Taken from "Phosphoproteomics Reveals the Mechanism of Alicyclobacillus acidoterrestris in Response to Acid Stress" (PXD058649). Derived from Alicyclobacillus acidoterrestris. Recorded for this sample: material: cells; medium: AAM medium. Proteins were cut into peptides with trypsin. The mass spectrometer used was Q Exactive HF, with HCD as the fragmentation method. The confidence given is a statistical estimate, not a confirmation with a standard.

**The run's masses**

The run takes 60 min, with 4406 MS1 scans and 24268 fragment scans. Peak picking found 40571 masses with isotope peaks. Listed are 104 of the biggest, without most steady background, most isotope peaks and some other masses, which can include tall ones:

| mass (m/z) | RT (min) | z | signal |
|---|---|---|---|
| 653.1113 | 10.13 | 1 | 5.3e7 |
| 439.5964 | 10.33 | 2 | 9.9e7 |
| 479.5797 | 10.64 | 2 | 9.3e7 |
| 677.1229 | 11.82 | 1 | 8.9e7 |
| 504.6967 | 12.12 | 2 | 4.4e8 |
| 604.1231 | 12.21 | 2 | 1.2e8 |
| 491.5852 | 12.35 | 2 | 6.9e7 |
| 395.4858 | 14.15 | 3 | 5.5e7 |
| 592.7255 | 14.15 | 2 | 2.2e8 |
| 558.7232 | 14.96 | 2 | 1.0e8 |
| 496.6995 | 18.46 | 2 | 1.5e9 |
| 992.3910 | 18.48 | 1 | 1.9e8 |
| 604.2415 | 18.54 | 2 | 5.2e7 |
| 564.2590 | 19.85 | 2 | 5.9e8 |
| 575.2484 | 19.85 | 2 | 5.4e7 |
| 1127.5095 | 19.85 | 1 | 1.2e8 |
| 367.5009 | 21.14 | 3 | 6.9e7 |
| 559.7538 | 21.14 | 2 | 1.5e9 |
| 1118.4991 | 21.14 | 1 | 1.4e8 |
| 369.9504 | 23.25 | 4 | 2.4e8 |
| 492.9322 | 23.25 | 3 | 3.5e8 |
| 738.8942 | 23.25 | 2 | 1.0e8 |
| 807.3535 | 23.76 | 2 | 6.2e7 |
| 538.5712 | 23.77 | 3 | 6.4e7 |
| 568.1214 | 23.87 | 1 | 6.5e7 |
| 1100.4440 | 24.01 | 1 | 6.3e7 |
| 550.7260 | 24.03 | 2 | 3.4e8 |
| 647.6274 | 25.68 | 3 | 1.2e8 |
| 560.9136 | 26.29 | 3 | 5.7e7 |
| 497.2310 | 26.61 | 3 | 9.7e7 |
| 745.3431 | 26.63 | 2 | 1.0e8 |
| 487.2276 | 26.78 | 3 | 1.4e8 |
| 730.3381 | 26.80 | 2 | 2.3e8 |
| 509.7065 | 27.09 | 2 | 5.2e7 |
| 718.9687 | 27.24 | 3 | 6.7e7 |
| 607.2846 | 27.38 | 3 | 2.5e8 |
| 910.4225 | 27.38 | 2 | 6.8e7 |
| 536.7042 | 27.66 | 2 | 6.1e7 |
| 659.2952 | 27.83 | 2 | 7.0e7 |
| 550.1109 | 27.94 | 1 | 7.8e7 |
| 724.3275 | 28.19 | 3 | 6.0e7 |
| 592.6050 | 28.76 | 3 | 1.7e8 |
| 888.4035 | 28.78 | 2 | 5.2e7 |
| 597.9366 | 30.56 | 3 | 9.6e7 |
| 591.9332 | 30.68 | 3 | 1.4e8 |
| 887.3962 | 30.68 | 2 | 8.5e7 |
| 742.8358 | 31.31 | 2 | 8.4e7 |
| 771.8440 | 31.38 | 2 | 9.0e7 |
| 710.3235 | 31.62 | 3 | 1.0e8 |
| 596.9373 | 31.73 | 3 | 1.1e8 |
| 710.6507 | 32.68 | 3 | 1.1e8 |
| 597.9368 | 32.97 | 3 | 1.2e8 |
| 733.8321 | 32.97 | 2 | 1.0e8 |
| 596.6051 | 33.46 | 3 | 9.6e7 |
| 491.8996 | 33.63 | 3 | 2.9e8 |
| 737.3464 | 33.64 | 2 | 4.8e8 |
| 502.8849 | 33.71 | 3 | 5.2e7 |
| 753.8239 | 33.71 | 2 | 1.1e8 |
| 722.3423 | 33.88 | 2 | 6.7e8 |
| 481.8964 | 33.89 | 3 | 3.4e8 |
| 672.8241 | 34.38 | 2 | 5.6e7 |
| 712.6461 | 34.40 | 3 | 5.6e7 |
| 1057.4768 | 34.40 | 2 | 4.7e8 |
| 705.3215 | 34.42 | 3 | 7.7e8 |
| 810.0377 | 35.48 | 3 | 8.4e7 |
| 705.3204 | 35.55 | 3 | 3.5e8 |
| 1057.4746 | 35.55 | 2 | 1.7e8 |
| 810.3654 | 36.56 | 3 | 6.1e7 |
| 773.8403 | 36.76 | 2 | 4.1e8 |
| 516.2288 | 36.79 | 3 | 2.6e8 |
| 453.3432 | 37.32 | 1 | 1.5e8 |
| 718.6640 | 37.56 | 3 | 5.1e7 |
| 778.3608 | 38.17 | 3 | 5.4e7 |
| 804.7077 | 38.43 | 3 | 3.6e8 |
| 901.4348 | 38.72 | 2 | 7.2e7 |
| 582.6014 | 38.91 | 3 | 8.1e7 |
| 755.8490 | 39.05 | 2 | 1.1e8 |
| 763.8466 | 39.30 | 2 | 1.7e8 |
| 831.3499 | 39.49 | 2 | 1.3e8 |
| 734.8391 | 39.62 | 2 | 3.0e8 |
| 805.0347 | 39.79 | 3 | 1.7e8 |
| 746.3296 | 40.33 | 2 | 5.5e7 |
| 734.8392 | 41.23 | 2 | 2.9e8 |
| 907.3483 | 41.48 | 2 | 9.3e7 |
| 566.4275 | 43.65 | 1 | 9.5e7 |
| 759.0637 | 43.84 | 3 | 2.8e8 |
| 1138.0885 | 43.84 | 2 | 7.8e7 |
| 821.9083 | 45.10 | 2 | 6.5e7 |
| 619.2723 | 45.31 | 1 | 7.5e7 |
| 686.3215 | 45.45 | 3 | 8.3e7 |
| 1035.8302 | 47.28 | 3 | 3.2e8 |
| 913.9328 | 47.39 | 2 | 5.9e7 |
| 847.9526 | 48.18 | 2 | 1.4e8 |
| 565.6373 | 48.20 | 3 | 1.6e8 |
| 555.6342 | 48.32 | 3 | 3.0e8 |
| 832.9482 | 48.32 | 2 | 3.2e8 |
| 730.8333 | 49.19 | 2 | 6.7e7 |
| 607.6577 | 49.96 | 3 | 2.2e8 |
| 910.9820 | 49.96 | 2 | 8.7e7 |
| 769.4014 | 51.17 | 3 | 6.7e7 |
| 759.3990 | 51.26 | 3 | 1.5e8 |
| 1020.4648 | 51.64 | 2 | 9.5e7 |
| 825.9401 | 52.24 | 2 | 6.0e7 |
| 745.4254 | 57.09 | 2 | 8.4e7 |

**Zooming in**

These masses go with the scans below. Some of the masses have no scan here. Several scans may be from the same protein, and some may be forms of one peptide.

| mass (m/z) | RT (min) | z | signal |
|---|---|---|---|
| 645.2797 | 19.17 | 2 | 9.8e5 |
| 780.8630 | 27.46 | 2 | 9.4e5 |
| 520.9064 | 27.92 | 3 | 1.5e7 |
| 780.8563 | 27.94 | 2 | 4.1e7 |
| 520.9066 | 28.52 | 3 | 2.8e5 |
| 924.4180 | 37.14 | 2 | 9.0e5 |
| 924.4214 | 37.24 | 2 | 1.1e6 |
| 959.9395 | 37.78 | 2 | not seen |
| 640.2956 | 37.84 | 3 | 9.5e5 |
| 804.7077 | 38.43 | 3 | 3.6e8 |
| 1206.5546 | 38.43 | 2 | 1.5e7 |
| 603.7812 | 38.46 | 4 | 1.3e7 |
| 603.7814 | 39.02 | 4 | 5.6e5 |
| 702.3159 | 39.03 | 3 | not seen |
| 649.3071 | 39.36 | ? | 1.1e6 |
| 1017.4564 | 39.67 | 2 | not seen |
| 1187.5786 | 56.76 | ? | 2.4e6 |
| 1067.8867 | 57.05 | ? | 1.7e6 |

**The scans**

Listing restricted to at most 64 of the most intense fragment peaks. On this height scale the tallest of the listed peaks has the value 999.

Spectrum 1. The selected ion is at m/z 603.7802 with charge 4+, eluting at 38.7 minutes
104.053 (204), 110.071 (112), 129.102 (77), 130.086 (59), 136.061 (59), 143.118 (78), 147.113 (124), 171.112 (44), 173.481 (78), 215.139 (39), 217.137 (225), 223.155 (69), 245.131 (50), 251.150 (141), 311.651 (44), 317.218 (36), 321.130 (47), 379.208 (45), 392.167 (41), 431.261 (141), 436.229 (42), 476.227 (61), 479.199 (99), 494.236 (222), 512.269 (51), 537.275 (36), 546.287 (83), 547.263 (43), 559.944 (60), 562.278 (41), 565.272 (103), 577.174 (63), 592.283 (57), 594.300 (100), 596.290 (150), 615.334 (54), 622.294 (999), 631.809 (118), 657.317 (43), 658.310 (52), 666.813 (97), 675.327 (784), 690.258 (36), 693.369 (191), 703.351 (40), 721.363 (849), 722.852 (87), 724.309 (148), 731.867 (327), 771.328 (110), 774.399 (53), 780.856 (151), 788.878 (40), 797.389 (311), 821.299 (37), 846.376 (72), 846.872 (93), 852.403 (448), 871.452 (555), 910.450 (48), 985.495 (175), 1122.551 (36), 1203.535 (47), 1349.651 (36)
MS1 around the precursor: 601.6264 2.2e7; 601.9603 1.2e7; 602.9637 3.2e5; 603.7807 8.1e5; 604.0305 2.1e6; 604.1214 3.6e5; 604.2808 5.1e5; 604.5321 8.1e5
Assignments:
- 622.294: b(7)
- 721.363: b(8)
- 675.327: y(6)
- 871.452: y(8)
- 852.403: b(9)
- 731.867: y(14)-H3PO4++
- 797.389: y(15)-H3PO4++
- 217.137: int. MI-CO
- 494.236: b(5)
- 104.053: imm. M
- 693.369: a(8)
- 985.495: y(9)
- 780.856: y(14)++
- 596.290: y(11)-H3PO4++
- 724.309: y(13)++
- 251.150: b(2)
- 431.261: y(4)
- 147.113: y(1)
- 631.809: y(12)-H3PO4++
- 110.071: imm. H
- 771.328: b(15)++
- 565.272: b(6)
- 594.300: a(7)
- 846.872: y(15)++ 13C
- 546.287: y(5)
- 143.118: int. LG-CO
- 129.102: y(1)-H2O
- 846.376: y(15)++
- 223.155: a(2)
- 476.227: b(5)-H2O
- 130.086: y(1)-NH3
- 774.399: y(7)
- 658.310: y(6)-NH3
- 245.131: int. MI
- 379.208: b(4)
- 171.112: int. LG
- 311.651: b(7)++
- 547.263: b(6)-H2O
- 657.317: y(6)-H2O
- 436.229: y(8)++
- 562.278: b(12)++
- 703.351: b(8)-H2O
- 537.275: a(6)
- 317.218: y(3)
- 1122.551: y(10)
- 1349.651: y(13)-H3PO4
Likeliest peptide: HLGADAGVMISAS[Phospho]HNPVEDNGIK
Estimated probability: 98%
Other contenders: none

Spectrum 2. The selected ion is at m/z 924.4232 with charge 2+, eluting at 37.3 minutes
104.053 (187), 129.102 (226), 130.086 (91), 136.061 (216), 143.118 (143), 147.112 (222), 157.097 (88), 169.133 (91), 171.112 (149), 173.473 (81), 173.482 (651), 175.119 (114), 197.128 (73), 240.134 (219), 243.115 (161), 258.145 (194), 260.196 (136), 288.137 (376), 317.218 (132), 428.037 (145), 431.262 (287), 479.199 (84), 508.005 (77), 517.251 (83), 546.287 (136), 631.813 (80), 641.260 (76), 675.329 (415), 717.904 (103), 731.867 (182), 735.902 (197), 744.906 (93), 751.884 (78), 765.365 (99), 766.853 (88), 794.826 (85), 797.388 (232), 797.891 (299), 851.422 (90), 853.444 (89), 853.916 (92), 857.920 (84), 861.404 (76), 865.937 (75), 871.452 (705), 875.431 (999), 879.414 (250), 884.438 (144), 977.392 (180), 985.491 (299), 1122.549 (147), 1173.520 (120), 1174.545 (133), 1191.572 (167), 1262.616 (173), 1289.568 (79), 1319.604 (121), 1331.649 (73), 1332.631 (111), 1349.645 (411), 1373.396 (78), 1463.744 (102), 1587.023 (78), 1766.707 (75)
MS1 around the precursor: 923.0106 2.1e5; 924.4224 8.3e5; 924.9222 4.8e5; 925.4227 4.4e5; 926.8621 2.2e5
Relative to scan 1, the neutral mass is about 564.26 Da lighter. Recurring here: scan 1's y(1), y(3), y(4), y(5), y(6), y(8), y(9) and y(10). Shifted by that mass: scan 1's b(8) to 157.097 (b(2) here), b(9) to 288.137 (b(3) here).
Assignments:
- 875.431: precursor-H3PO4++
- 871.452: y(8)
- 675.329: y(6)
- 1349.645: y(13)-H3PO4
- 288.137: b(3)
- 797.891: y(15)-H3PO4++ 13C
- 985.491: y(9)
- 431.262: y(4)
- 879.414: b(9)-H3PO4
- 797.388: y(15)-H3PO4++
- 129.102: a(2)
- 147.112: y(1)
- 104.053: imm. M
- 731.867: y(14)-H3PO4++
- 977.392: b(9)
- 1262.616: y(12)-H3PO4
- 1191.572: y(11)-H3PO4
- 171.112: int. GI
- 1122.549: y(10)
- 143.118: int. GI-CO
- 546.287: y(5)
- 260.196: y(2)
- 317.218: y(3)
- 1319.604: b(13)-H3PO4
- 1173.520: b(11)
- 765.365: b(8)-H3PO4
- 130.086: y(1)-NH3
- 169.133: int. PV-CO
- 853.444: y(8)-H2O
- 157.097: b(2)
- 794.826: b(15)++
- 631.813: y(12)-H3PO4++
- 197.128: int. PV
Likeliest peptide: GVMISAS[Phospho]HNPVEDNGIK
Estimated probability: 99%
Other contenders: none

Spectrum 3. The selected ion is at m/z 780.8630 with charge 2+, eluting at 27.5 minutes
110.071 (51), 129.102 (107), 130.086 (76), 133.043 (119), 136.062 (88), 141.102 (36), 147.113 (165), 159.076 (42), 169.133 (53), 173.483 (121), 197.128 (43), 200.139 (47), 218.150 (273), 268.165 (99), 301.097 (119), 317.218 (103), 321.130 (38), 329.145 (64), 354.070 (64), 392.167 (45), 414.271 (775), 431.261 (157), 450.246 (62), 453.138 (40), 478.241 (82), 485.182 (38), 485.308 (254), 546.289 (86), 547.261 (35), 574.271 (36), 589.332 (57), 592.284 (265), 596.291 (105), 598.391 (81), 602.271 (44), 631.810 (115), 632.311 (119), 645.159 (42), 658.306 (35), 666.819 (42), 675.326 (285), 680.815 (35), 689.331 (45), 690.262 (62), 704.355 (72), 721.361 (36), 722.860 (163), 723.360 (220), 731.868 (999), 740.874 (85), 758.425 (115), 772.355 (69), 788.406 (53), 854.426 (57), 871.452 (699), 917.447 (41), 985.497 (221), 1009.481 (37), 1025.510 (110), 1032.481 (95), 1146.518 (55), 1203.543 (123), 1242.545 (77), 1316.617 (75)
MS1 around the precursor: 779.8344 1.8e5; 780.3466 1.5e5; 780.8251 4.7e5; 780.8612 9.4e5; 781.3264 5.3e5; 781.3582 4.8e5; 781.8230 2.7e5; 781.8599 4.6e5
Compared with scan 2, this peptide measures about 287.12 Da lighter. Recurring here: scan 2's y(1), y(3), y(4), y(5), y(6), y(8) and y(9). Moved by the same mass: that scan's b(9) to 690.262 (b(6) here).
Assignments:
- 731.868: precursor-H3PO4++
- 871.452: y(8)
- 675.326: y(6)
- 592.284: b(6)-H3PO4
- 985.497: y(9)
- 147.113: y(1)
- 431.261: y(4)
- 1203.543: b(12)-H3PO4
- 632.311: y(12)-H3PO4++ 13C
- 631.810: y(12)-H3PO4++
- 129.102: y(1)-H2O
- 596.291: y(11)-H3PO4++
- 317.218: y(3)
- 1032.481: b(10)-H3PO4
- 546.289: y(5)
- 478.241: b(5)-H3PO4
- 130.086: y(1)-NH3
- 1316.617: b(13)-H3PO4
- 690.262: b(6)
- 854.426: y(8)-NH3
- 1146.518: b(11)-H3PO4
- 169.133: int. PV-CO
- 788.406: b(8)-H3PO4
- 110.071: imm. H
- 689.331: b(7)-H3PO4
- 602.271: b(12)-H3PO4++
- 197.128: int. PV
- 159.076: int. SA
- 917.447: b(9)-H3PO4
- 658.306: y(6)-NH3
Likeliest peptide: ISAS[Phospho]HNPVEDNGIK
Estimated probability: 90%
Other contenders: none

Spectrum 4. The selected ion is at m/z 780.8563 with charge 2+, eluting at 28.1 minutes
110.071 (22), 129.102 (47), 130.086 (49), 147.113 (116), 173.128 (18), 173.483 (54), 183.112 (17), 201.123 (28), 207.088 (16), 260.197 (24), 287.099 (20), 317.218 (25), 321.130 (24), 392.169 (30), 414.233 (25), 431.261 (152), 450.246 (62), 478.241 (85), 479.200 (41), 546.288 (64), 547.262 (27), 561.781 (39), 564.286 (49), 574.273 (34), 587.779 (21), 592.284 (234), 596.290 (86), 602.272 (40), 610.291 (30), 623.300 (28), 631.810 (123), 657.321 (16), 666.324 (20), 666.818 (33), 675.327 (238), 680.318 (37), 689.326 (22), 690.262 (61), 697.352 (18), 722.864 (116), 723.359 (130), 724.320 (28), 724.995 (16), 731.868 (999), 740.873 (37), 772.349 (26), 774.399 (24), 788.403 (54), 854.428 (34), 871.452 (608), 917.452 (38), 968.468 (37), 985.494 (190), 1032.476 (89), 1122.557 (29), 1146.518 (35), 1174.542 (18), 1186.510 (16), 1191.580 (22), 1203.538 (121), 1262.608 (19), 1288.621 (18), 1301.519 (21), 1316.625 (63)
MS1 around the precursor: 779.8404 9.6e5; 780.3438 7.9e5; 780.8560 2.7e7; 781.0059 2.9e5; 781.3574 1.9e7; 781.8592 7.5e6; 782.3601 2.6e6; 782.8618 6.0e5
Same precursor as scan 3. Shared peaks include scan 3's b(6), y(1), y(3), y(4), y(5), y(6), y(8) and y(9).
Assignments:
- 731.868: precursor-H3PO4++
- 871.452: y(8)
- 675.327: y(6)
- 592.284: b(6)-H3PO4
- 985.494: y(9)
- 431.261: y(4)
- 631.810: y(12)-H3PO4++
- 1203.538: b(12)-H3PO4
- 147.113: y(1)
- 1032.476: b(10)-H3PO4
- 596.290: y(11)-H3PO4++
- 478.241: b(5)-H3PO4
- 546.288: y(5)
- 1316.625: b(13)-H3PO4
- 690.262: b(6)
- 788.403: b(8)-H3PO4
- 130.086: y(1)-NH3
- 129.102: y(1)-H2O
- 602.272: b(12)-H3PO4++
- 561.781: y(10)++
- 917.452: b(9)-H3PO4
- 968.468: y(9)-NH3
- 1146.518: b(11)-H3PO4
- 854.428: y(8)-NH3
- 1122.557: y(10)
- 201.123: b(2)
- 724.320: y(13)++
- 772.349: precursor-NH3++
- 317.218: y(3)
- 414.233: y(4)-NH3
- 260.197: y(2)
- 774.399: y(7)
- 1191.580: y(11)-H3PO4
- 110.071: imm. H
- 1301.519: b(12)
- 287.099: int. DNG
- 1262.608: y(12)-H3PO4
- 173.128: a(2)
- 183.112: b(2)-H2O
- 657.321: y(6)-H2O
Likeliest peptide: ISAS[Phospho]HNPVEDNGIK
Estimated probability: 99%
Other contenders: none

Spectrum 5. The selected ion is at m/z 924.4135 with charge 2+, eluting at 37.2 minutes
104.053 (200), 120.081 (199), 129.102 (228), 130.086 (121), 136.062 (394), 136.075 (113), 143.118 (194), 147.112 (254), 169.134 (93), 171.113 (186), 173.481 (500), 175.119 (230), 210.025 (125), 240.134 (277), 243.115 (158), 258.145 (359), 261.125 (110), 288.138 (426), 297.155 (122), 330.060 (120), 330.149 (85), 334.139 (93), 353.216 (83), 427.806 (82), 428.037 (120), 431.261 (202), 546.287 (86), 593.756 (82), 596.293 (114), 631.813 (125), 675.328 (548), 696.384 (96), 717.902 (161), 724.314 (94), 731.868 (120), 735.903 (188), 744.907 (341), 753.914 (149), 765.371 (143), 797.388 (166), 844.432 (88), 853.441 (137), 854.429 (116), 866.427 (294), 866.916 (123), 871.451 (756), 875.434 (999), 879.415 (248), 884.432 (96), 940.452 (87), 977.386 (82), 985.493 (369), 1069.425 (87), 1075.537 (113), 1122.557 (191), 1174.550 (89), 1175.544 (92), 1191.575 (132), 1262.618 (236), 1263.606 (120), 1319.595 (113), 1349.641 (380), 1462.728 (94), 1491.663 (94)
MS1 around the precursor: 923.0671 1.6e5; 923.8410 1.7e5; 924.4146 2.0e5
Same precursor as scan 2 and at about the same time. Shared peaks include scan 2's b(9), y(1), y(4), y(5), y(6), y(8), y(9) and y(10).
Assignments:
- 875.434: precursor-H3PO4++
- 871.451: y(8)
- 675.328: y(6)
- 288.138: b(3)
- 1349.641: y(13)-H3PO4
- 985.493: y(9)
- 147.112: y(1)
- 879.415: b(9)-H3PO4
- 1262.618: y(12)-H3PO4
- 129.102: a(2)
- 431.261: y(4)
- 104.053: imm. M
- 143.118: int. GI-CO
- 1122.557: y(10)
- 171.113: int. GI
- 797.388: y(15)-H3PO4++
- 765.371: b(8)-H3PO4
- 853.441: y(8)-H2O
- 1191.575: y(11)-H3PO4
- 631.813: y(12)-H3PO4++
- 130.086: y(1)-NH3
- 731.868: y(14)-H3PO4++
- 854.429: y(8)-NH3
- 596.293: y(11)-H3PO4++
- 1319.595: b(13)-H3PO4
- 1075.537: b(11)-H3PO4
- 724.314: y(13)++
- 1462.728: y(14)-H3PO4
- 546.287: y(5)
- 977.386: b(9)
Likeliest peptide: GVMISAS[Phospho]HNPVEDNGIK
Estimated probability: 99%
Other contenders: none

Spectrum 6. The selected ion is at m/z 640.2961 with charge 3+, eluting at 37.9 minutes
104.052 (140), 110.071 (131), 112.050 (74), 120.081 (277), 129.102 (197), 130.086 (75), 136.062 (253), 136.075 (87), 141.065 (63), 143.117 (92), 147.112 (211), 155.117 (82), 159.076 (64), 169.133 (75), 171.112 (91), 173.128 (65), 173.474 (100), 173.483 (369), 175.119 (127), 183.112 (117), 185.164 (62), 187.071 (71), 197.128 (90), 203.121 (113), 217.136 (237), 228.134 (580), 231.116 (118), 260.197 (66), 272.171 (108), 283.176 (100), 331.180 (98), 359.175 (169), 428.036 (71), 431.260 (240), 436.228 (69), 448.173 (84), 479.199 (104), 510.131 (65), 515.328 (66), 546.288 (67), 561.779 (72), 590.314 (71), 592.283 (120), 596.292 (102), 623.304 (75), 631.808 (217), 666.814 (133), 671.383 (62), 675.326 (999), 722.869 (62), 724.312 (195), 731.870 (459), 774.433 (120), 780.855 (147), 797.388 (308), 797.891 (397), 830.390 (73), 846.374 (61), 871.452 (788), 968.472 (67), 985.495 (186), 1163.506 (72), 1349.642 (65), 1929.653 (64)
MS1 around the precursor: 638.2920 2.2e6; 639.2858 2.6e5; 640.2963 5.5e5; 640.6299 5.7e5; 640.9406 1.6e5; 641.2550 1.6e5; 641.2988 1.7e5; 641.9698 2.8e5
Compared with scan 2, this peptide measures about 71.03 Da heavier. Recurring here: scan 2's y(1), y(2), y(4), y(5), y(6), y(8) and y(9). Shifted by that mass: scan 2's b(2) to 228.134 (b(3) here), b(3) to 359.175 (b(4) here).
Assignments:
- 675.326: y(6)
- 871.452: y(8)
- 228.134: b(3)
- 731.870: y(14)-H3PO4++
- 797.891: y(15)-H3PO4++ 13C
- 797.388: y(15)-H3PO4++
- 431.260: y(4)
- 631.808: y(12)-H3PO4++
- 147.112: y(1)
- 129.102: y(1)-H2O
- 724.312: y(13)++
- 985.495: y(9)
- 359.175: b(4)
- 780.855: y(14)++
- 104.052: imm. M
- 110.071: imm. H
- 231.116: int. VM
- 203.121: int. VM-CO
- 596.292: y(11)-H3PO4++
- 331.180: a(4)
- 143.117: int. GI-CO
- 171.112: int. GI
- 197.128: int. PV
- 130.086: y(1)-NH3
- 169.133: int. PV-CO
- 561.779: y(10)++
- 436.228: y(8)++
- 968.472: y(9)-NH3
- 546.288: y(5)
- 260.197: y(2)
- 1349.642: y(13)-H3PO4
- 159.076: int. SA
- 141.065: int. SA-H2O
- 846.374: y(15)++
Likeliest peptide: AGVMISAS[Phospho]HNPVEDNGIK
Estimated probability: 98%
Other contenders: none

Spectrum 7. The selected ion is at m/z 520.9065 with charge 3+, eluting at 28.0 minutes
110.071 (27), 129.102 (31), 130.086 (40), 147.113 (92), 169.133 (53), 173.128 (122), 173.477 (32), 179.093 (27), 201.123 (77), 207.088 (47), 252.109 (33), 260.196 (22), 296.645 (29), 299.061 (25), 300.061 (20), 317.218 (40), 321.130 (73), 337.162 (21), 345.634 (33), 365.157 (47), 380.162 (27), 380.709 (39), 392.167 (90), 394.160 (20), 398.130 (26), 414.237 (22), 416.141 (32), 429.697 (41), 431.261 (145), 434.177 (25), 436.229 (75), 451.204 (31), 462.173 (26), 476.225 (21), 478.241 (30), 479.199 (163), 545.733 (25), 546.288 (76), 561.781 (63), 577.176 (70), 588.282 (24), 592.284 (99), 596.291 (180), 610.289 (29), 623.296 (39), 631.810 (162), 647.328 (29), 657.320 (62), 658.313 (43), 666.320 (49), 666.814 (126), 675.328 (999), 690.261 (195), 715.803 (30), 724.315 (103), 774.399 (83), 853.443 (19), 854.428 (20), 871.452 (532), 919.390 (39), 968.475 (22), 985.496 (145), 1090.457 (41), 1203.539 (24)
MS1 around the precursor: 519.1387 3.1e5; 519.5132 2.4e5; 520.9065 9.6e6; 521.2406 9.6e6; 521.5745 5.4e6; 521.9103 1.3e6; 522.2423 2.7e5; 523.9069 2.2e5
Same neutral mass as scan 4, in a different charge state and at about the same time. The peaks in common include that scan's y(4), y(5), y(6), y(7), y(8), y(9), y(10)++ and y(13)++.
Assignments:
- 675.328: y(6)
- 871.452: y(8)
- 690.261: b(6)
- 596.291: y(11)-H3PO4++
- 631.810: y(12)-H3PO4++
- 431.261: y(4)
- 985.496: y(9)
- 173.128: a(2)
- 724.315: y(13)++
- 592.284: b(6)-H3PO4
- 147.113: y(1)
- 774.399: y(7)
- 201.123: b(2)
- 546.288: y(5)
- 436.229: y(8)++
- 561.781: y(10)++
- 657.320: y(6)-H2O
- 130.086: y(1)-NH3
- 317.218: y(3)
- 252.109: int. HN
- 345.634: b(6)++
- 416.141: int. EDNG
- 129.102: y(1)-H2O
- 715.803: y(13)-NH3++
- 478.241: b(5)-H3PO4
- 296.645: b(6)-H3PO4++
- 110.071: imm. H
- 1203.539: b(12)-H3PO4
- 260.196: y(2)
- 414.237: y(4)-NH3
- 968.475: y(9)-NH3
- 854.428: y(8)-NH3
- 394.160: b(7)++
- 853.443: y(8)-H2O
Likeliest peptide: ISAS[Phospho]HNPVEDNGIK
Estimated probability: 99%
Other contenders: none

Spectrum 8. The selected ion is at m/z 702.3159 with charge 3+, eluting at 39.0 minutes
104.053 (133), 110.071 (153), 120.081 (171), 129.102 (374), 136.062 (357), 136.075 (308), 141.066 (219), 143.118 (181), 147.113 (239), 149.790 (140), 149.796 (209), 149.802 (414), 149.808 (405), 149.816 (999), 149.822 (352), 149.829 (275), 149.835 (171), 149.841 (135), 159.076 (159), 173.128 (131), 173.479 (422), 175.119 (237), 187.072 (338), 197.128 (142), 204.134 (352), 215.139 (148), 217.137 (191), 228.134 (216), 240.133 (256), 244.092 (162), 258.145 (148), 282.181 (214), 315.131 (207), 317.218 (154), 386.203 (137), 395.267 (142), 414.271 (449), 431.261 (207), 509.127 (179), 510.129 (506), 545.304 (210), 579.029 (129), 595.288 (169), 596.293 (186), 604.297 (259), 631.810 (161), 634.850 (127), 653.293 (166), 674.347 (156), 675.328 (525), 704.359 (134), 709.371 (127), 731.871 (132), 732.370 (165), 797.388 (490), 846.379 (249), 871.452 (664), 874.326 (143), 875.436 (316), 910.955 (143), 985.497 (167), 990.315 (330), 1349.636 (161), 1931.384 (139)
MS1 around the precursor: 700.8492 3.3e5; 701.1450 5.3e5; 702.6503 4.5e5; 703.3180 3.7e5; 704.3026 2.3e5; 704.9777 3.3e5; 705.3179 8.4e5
Compared with scan 6, this peptide measures about 186.06 Da heavier. Shared peaks include that scan's y(1), y(4), y(6), y(8), y(9) and y(15)++.
Assignments:
- 871.452: y(8)
- 675.328: y(6)
- 797.388: y(15)-H3PO4++
- 129.102: y(1)-H2O
- 187.072: b(2)
- 875.436: y(17)-H3PO4++
- 846.379: y(15)++
- 147.113: y(1)
- 228.134: int. AGV
- 431.261: y(4)
- 315.131: b(4)
- 596.293: y(11)-H3PO4++
- 985.497: y(9)
- 732.370: y(14)-H3PO4++ 13C
- 244.092: int. DAG
- 1349.636: y(13)-H3PO4
- 631.810: y(12)-H3PO4++
- 159.076: a(2)
- 317.218: y(3)
- 110.071: imm. H
- 910.955: y(18)-H3PO4++
- 104.053: imm. M
- 731.871: y(14)-H3PO4++
Likeliest peptide: ADAGVMISAS[Phospho]HNPVEDNGIK
Estimated probability: 98%
Other contenders: none

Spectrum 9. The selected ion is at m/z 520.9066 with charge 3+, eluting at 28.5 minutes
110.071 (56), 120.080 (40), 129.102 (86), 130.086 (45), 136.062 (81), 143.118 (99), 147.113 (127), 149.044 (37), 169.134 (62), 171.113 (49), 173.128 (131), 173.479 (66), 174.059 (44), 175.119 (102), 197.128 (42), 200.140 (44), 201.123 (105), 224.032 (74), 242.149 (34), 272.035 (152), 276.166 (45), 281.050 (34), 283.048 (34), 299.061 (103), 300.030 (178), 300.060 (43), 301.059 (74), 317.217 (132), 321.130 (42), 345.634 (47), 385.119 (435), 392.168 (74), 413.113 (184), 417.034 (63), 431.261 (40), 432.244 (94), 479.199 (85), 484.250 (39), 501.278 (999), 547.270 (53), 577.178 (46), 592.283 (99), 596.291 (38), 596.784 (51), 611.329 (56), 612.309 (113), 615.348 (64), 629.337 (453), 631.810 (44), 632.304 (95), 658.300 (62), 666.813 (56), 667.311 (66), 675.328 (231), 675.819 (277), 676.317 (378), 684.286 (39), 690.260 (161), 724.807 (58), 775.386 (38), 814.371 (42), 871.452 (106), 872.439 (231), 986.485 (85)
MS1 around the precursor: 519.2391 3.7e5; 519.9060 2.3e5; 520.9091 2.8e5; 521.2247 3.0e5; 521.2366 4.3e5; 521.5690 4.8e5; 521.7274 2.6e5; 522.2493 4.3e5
Same neutral mass as scan 4, at another charge and at about the same time. The peaks in common include scan 4's b(2), b(6), y(1), y(3), y(4), y(6) and y(8).
Assignments:
- 675.328: y(6)
- 690.260: b(6)
- 317.217: y(3)
- 173.128: a(2)
- 147.113: y(1)
- 871.452: y(8)
- 201.123: b(2)
- 592.283: b(6)-H3PO4
- 129.102: y(1)-H2O
- 658.300: y(6)-NH3
- 110.071: imm. H
- 345.634: b(6)++
- 130.086: y(1)-NH3
- 631.810: y(12)-H3PO4++
- 431.261: y(4)
- 484.250: y(9)-H2O++
- 596.291: y(11)-H3PO4++
Likeliest peptide: ISAS[Phospho]HNPVEDNGIK
Estimated probability: 99%
Other contenders: none

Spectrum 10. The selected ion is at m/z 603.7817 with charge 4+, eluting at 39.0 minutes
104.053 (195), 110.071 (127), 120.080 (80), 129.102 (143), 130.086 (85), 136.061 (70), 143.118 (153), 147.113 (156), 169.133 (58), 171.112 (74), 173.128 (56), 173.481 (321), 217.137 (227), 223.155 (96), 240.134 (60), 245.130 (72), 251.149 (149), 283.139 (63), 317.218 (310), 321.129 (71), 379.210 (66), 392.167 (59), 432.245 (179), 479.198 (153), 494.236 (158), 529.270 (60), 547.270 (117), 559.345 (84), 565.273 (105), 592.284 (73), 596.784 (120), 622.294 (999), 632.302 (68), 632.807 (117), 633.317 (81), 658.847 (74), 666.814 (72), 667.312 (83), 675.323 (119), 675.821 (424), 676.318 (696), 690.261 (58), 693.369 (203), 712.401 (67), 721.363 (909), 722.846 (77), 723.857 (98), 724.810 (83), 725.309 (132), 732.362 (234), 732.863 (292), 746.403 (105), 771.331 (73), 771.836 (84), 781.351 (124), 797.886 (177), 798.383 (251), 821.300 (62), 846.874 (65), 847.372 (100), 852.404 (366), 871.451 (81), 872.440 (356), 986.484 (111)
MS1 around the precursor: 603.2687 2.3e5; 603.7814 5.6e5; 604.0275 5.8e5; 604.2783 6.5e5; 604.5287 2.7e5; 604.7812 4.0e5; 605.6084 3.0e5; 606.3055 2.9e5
The same precursor as scan 1 and at about the same time. A modification may sit on another residue here, which would move the fragments between the two sites. Shared peaks include that scan's b(6), b(7), b(8), b(9), b(15)++, y(1), y(3) and y(8).
Assignments:
- 622.294: b(7)
- 721.363: b(8)
- 852.404: b(9)
- 317.218: y(3)
- 217.137: int. MI-CO
- 693.369: a(8)
- 104.053: imm. M
- 494.236: b(5)
- 147.113: y(1)
- 143.118: int. LG-CO
- 251.149: b(2)
- 129.102: y(1)-H2O
- 110.071: imm. H
- 565.273: b(6)
- 223.155: a(2)
- 130.086: y(1)-NH3
- 771.836: b(15)++ 13C
- 871.451: y(8)
- 171.112: int. LG
- 771.331: b(15)++
- 245.130: int. MI
- 632.302: y(12)-NH3++
- 379.210: b(4)
- 283.139: b(6)++
Likeliest peptide: HLGADAGVMIS[Phospho]ASHNPVEDNGIK
Estimated probability: 60%
Other contenders: HLGADAGVMISAS[Phospho]HNPVEDNGIK (35%)

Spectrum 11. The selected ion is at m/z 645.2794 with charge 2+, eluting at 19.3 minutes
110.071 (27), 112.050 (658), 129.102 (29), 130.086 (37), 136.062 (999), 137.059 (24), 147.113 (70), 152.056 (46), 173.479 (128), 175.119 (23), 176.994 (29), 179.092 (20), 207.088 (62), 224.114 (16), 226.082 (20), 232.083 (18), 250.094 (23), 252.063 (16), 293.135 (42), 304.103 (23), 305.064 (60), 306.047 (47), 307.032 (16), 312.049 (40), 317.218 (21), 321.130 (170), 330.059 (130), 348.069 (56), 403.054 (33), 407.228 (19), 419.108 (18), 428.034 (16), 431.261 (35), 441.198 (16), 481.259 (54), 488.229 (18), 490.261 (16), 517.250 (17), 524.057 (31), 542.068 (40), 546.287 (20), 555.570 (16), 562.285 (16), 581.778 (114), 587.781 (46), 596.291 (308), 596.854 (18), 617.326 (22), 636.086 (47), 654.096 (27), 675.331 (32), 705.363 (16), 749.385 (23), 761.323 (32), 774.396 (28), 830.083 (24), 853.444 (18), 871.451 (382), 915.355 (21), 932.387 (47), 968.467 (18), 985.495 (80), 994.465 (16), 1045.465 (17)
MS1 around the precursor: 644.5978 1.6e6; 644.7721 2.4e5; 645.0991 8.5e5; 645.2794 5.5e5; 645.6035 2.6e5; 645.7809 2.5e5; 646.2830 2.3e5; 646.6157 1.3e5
Against scan 7, this peptide measures about 271.15 Da lighter. Shared peaks include that scan's y(1), y(3), y(4), y(5), y(6), y(7), y(8) and y(9). Moved by the same mass: scan 7's b(6) to 419.108 (b(3) here).
Assignments:
- 871.451: y(8)
- 596.291: precursor-H3PO4++
- 321.130: b(3)-H3PO4
- 985.495: y(9)
- 147.113: y(1)
- 207.088: b(2)-H3PO4
- 305.064: b(2)
- 932.387: b(9)-H3PO4
- 130.086: y(1)-NH3
- 431.261: y(4)
- 675.331: y(6)
- 761.323: b(7)-H3PO4
- 129.102: y(1)-H2O
- 774.396: y(7)
- 110.071: imm. H
- 317.218: y(3)
- 546.287: y(5)
- 853.444: y(8)-H2O
- 968.467: y(9)-NH3
- 419.108: b(3)
- 517.250: b(5)-H3PO4
- 1045.465: b(10)-H3PO4
- 441.198: int. PVED
Likeliest peptide: S[Phospho]HNPVEDNGIK
Estimated probability: 99%
Other contenders: none

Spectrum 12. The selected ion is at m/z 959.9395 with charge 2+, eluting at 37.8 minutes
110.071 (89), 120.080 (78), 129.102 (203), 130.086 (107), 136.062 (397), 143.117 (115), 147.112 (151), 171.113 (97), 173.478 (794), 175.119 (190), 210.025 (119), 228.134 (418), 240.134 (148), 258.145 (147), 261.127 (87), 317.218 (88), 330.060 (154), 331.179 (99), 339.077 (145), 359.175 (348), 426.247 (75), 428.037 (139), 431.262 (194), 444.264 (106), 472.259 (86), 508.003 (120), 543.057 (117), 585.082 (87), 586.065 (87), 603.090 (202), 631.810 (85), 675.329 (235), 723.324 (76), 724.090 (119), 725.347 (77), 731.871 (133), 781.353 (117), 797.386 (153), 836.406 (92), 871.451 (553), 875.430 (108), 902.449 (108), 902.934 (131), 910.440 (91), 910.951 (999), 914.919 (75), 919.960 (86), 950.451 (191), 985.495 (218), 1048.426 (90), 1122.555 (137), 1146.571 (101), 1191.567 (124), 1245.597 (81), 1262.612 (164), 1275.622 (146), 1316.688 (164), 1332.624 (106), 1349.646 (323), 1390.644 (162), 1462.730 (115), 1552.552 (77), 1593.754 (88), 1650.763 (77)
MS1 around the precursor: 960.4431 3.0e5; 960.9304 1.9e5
Same neutral mass as scan 6, at another charge and at about the same time. Shared peaks include that scan's b(3), b(4), y(1), y(4), y(6), y(8) and y(9).
Assignments:
- 910.951: precursor-H3PO4++
- 871.451: y(8)
- 228.134: b(3)
- 359.175: b(4)
- 1349.646: y(13)-H3PO4
- 675.329: y(6)
- 985.495: y(9)
- 129.102: y(1)-H2O
- 431.262: y(4)
- 950.451: b(10)-H3PO4
- 1262.612: y(12)-H3PO4
- 1390.644: b(14)-H3PO4
- 797.386: y(15)-H3PO4++
- 147.112: y(1)
- 1275.622: b(13)-H3PO4
- 1122.555: y(10)
- 731.871: y(14)-H3PO4++
- 1191.567: y(11)-H3PO4
- 781.353: b(16)-H3PO4++
- 143.117: int. GI-CO
- 1462.730: y(14)-H3PO4
- 875.430: y(17)-H3PO4++
- 130.086: y(1)-NH3
- 444.264: a(5)
- 1146.571: b(12)-H3PO4
- 331.179: a(4)
- 171.113: int. GI
- 836.406: b(9)-H3PO4
- 1048.426: b(10)
- 110.071: imm. H
- 317.218: y(3)
- 1593.754: y(15)-H3PO4
- 472.259: b(5)
- 631.810: y(12)-H3PO4++
Likeliest peptide: AGVMISAS[Phospho]HNPVEDNGIK
Estimated probability: 98%
Other contenders: none

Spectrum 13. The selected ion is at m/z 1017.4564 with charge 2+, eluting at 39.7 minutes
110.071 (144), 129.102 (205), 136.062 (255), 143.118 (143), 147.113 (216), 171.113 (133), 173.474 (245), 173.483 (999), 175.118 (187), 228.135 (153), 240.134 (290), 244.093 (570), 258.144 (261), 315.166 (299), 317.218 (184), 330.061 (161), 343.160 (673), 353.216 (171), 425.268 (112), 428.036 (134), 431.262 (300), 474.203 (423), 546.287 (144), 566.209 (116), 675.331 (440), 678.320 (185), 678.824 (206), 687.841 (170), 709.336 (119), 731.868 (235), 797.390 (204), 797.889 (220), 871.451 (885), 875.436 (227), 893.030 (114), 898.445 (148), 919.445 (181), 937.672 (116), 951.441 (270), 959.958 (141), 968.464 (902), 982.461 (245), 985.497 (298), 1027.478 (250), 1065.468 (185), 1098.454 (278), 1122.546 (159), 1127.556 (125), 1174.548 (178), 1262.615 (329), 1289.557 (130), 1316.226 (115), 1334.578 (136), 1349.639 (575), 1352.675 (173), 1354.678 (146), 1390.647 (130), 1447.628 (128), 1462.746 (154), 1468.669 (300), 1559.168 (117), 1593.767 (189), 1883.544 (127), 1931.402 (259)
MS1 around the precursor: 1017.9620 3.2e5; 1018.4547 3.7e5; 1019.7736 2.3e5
Relative to scan 8, this peptide measures about 71.03 Da lighter. Shared peaks include scan 8's y(1), y(3), y(4), y(6), y(8) and y(9).
Assignments:
- 968.464: precursor-H3PO4++
- 871.451: y(8)
- 343.160: b(4)
- 1349.639: y(13)-H3PO4
- 244.093: b(3)
- 675.331: y(6)
- 474.203: b(5)
- 1262.615: y(12)-H3PO4
- 431.262: y(4)
- 315.166: a(4)
- 985.497: y(9)
- 951.441: b(10)-H3PO4
- 731.868: y(14)-H3PO4++
- 875.436: y(17)-H3PO4++
- 797.889: y(15)-H3PO4++ 13C
- 147.113: y(1)
- 129.102: y(1)-H2O
- 797.390: y(15)-H3PO4++
- 1593.767: y(15)-H3PO4
- 1065.468: b(11)-H3PO4
- 317.218: y(3)
- 1122.546: y(10)
- 1462.746: y(14)-H3PO4
- 228.135: int. AGV
- 110.071: imm. H
- 546.287: y(5)
- 143.118: int. GI-CO
- 171.113: int. GI
- 1289.557: y(11)
- 1390.647: b(14)-H3PO4
- 1447.628: y(13)
Likeliest peptide: DAGVMISAS[Phospho]HNPVEDNGIK
Estimated probability: 95%
Other contenders: none

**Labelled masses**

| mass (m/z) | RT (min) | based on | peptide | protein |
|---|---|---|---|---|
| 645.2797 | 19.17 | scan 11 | S[Phospho]HNPVEDNGIK | glmM |
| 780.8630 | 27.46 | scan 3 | ISAS[Phospho]HNPVEDNGIK | glmM |
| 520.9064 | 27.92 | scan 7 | ISAS[Phospho]HNPVEDNGIK | glmM |
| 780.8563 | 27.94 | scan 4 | ISAS[Phospho]HNPVEDNGIK | glmM |
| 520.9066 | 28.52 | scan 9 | ISAS[Phospho]HNPVEDNGIK | glmM |
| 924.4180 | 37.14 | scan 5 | GVMISAS[Phospho]HNPVEDNGIK | glmM |
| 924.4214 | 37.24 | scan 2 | GVMISAS[Phospho]HNPVEDNGIK | glmM |
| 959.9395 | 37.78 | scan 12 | AGVMISAS[Phospho]HNPVEDNGIK | glmM |
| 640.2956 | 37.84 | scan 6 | AGVMISAS[Phospho]HNPVEDNGIK | glmM |
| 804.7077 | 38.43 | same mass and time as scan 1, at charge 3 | HLGADAGVMISAS[Phospho]HNPVEDNGIK | glmM |
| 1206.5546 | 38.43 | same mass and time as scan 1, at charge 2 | HLGADAGVMISAS[Phospho]HNPVEDNGIK | glmM |
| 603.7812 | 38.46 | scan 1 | HLGADAGVMISAS[Phospho]HNPVEDNGIK | glmM |
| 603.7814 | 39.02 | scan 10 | HLGADAGVMIS[Phospho]ASHNPVEDNGIK (site uncertain) | glmM |
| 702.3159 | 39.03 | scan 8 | ADAGVMISAS[Phospho]HNPVEDNGIK | glmM |
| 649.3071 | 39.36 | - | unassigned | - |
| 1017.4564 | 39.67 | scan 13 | DAGVMISAS[Phospho]HNPVEDNGIK | glmM |
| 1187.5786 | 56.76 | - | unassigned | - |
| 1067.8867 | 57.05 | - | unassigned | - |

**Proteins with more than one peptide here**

- Scans 1, 2, 3, 4, 5, 6, 7, 8, 9, 10, 11, 12 and 13: 7 peptides of Phosphoglucosamine mutase (glmM, T0BYT8). These scans cover residues 88-110 of its 447 residues.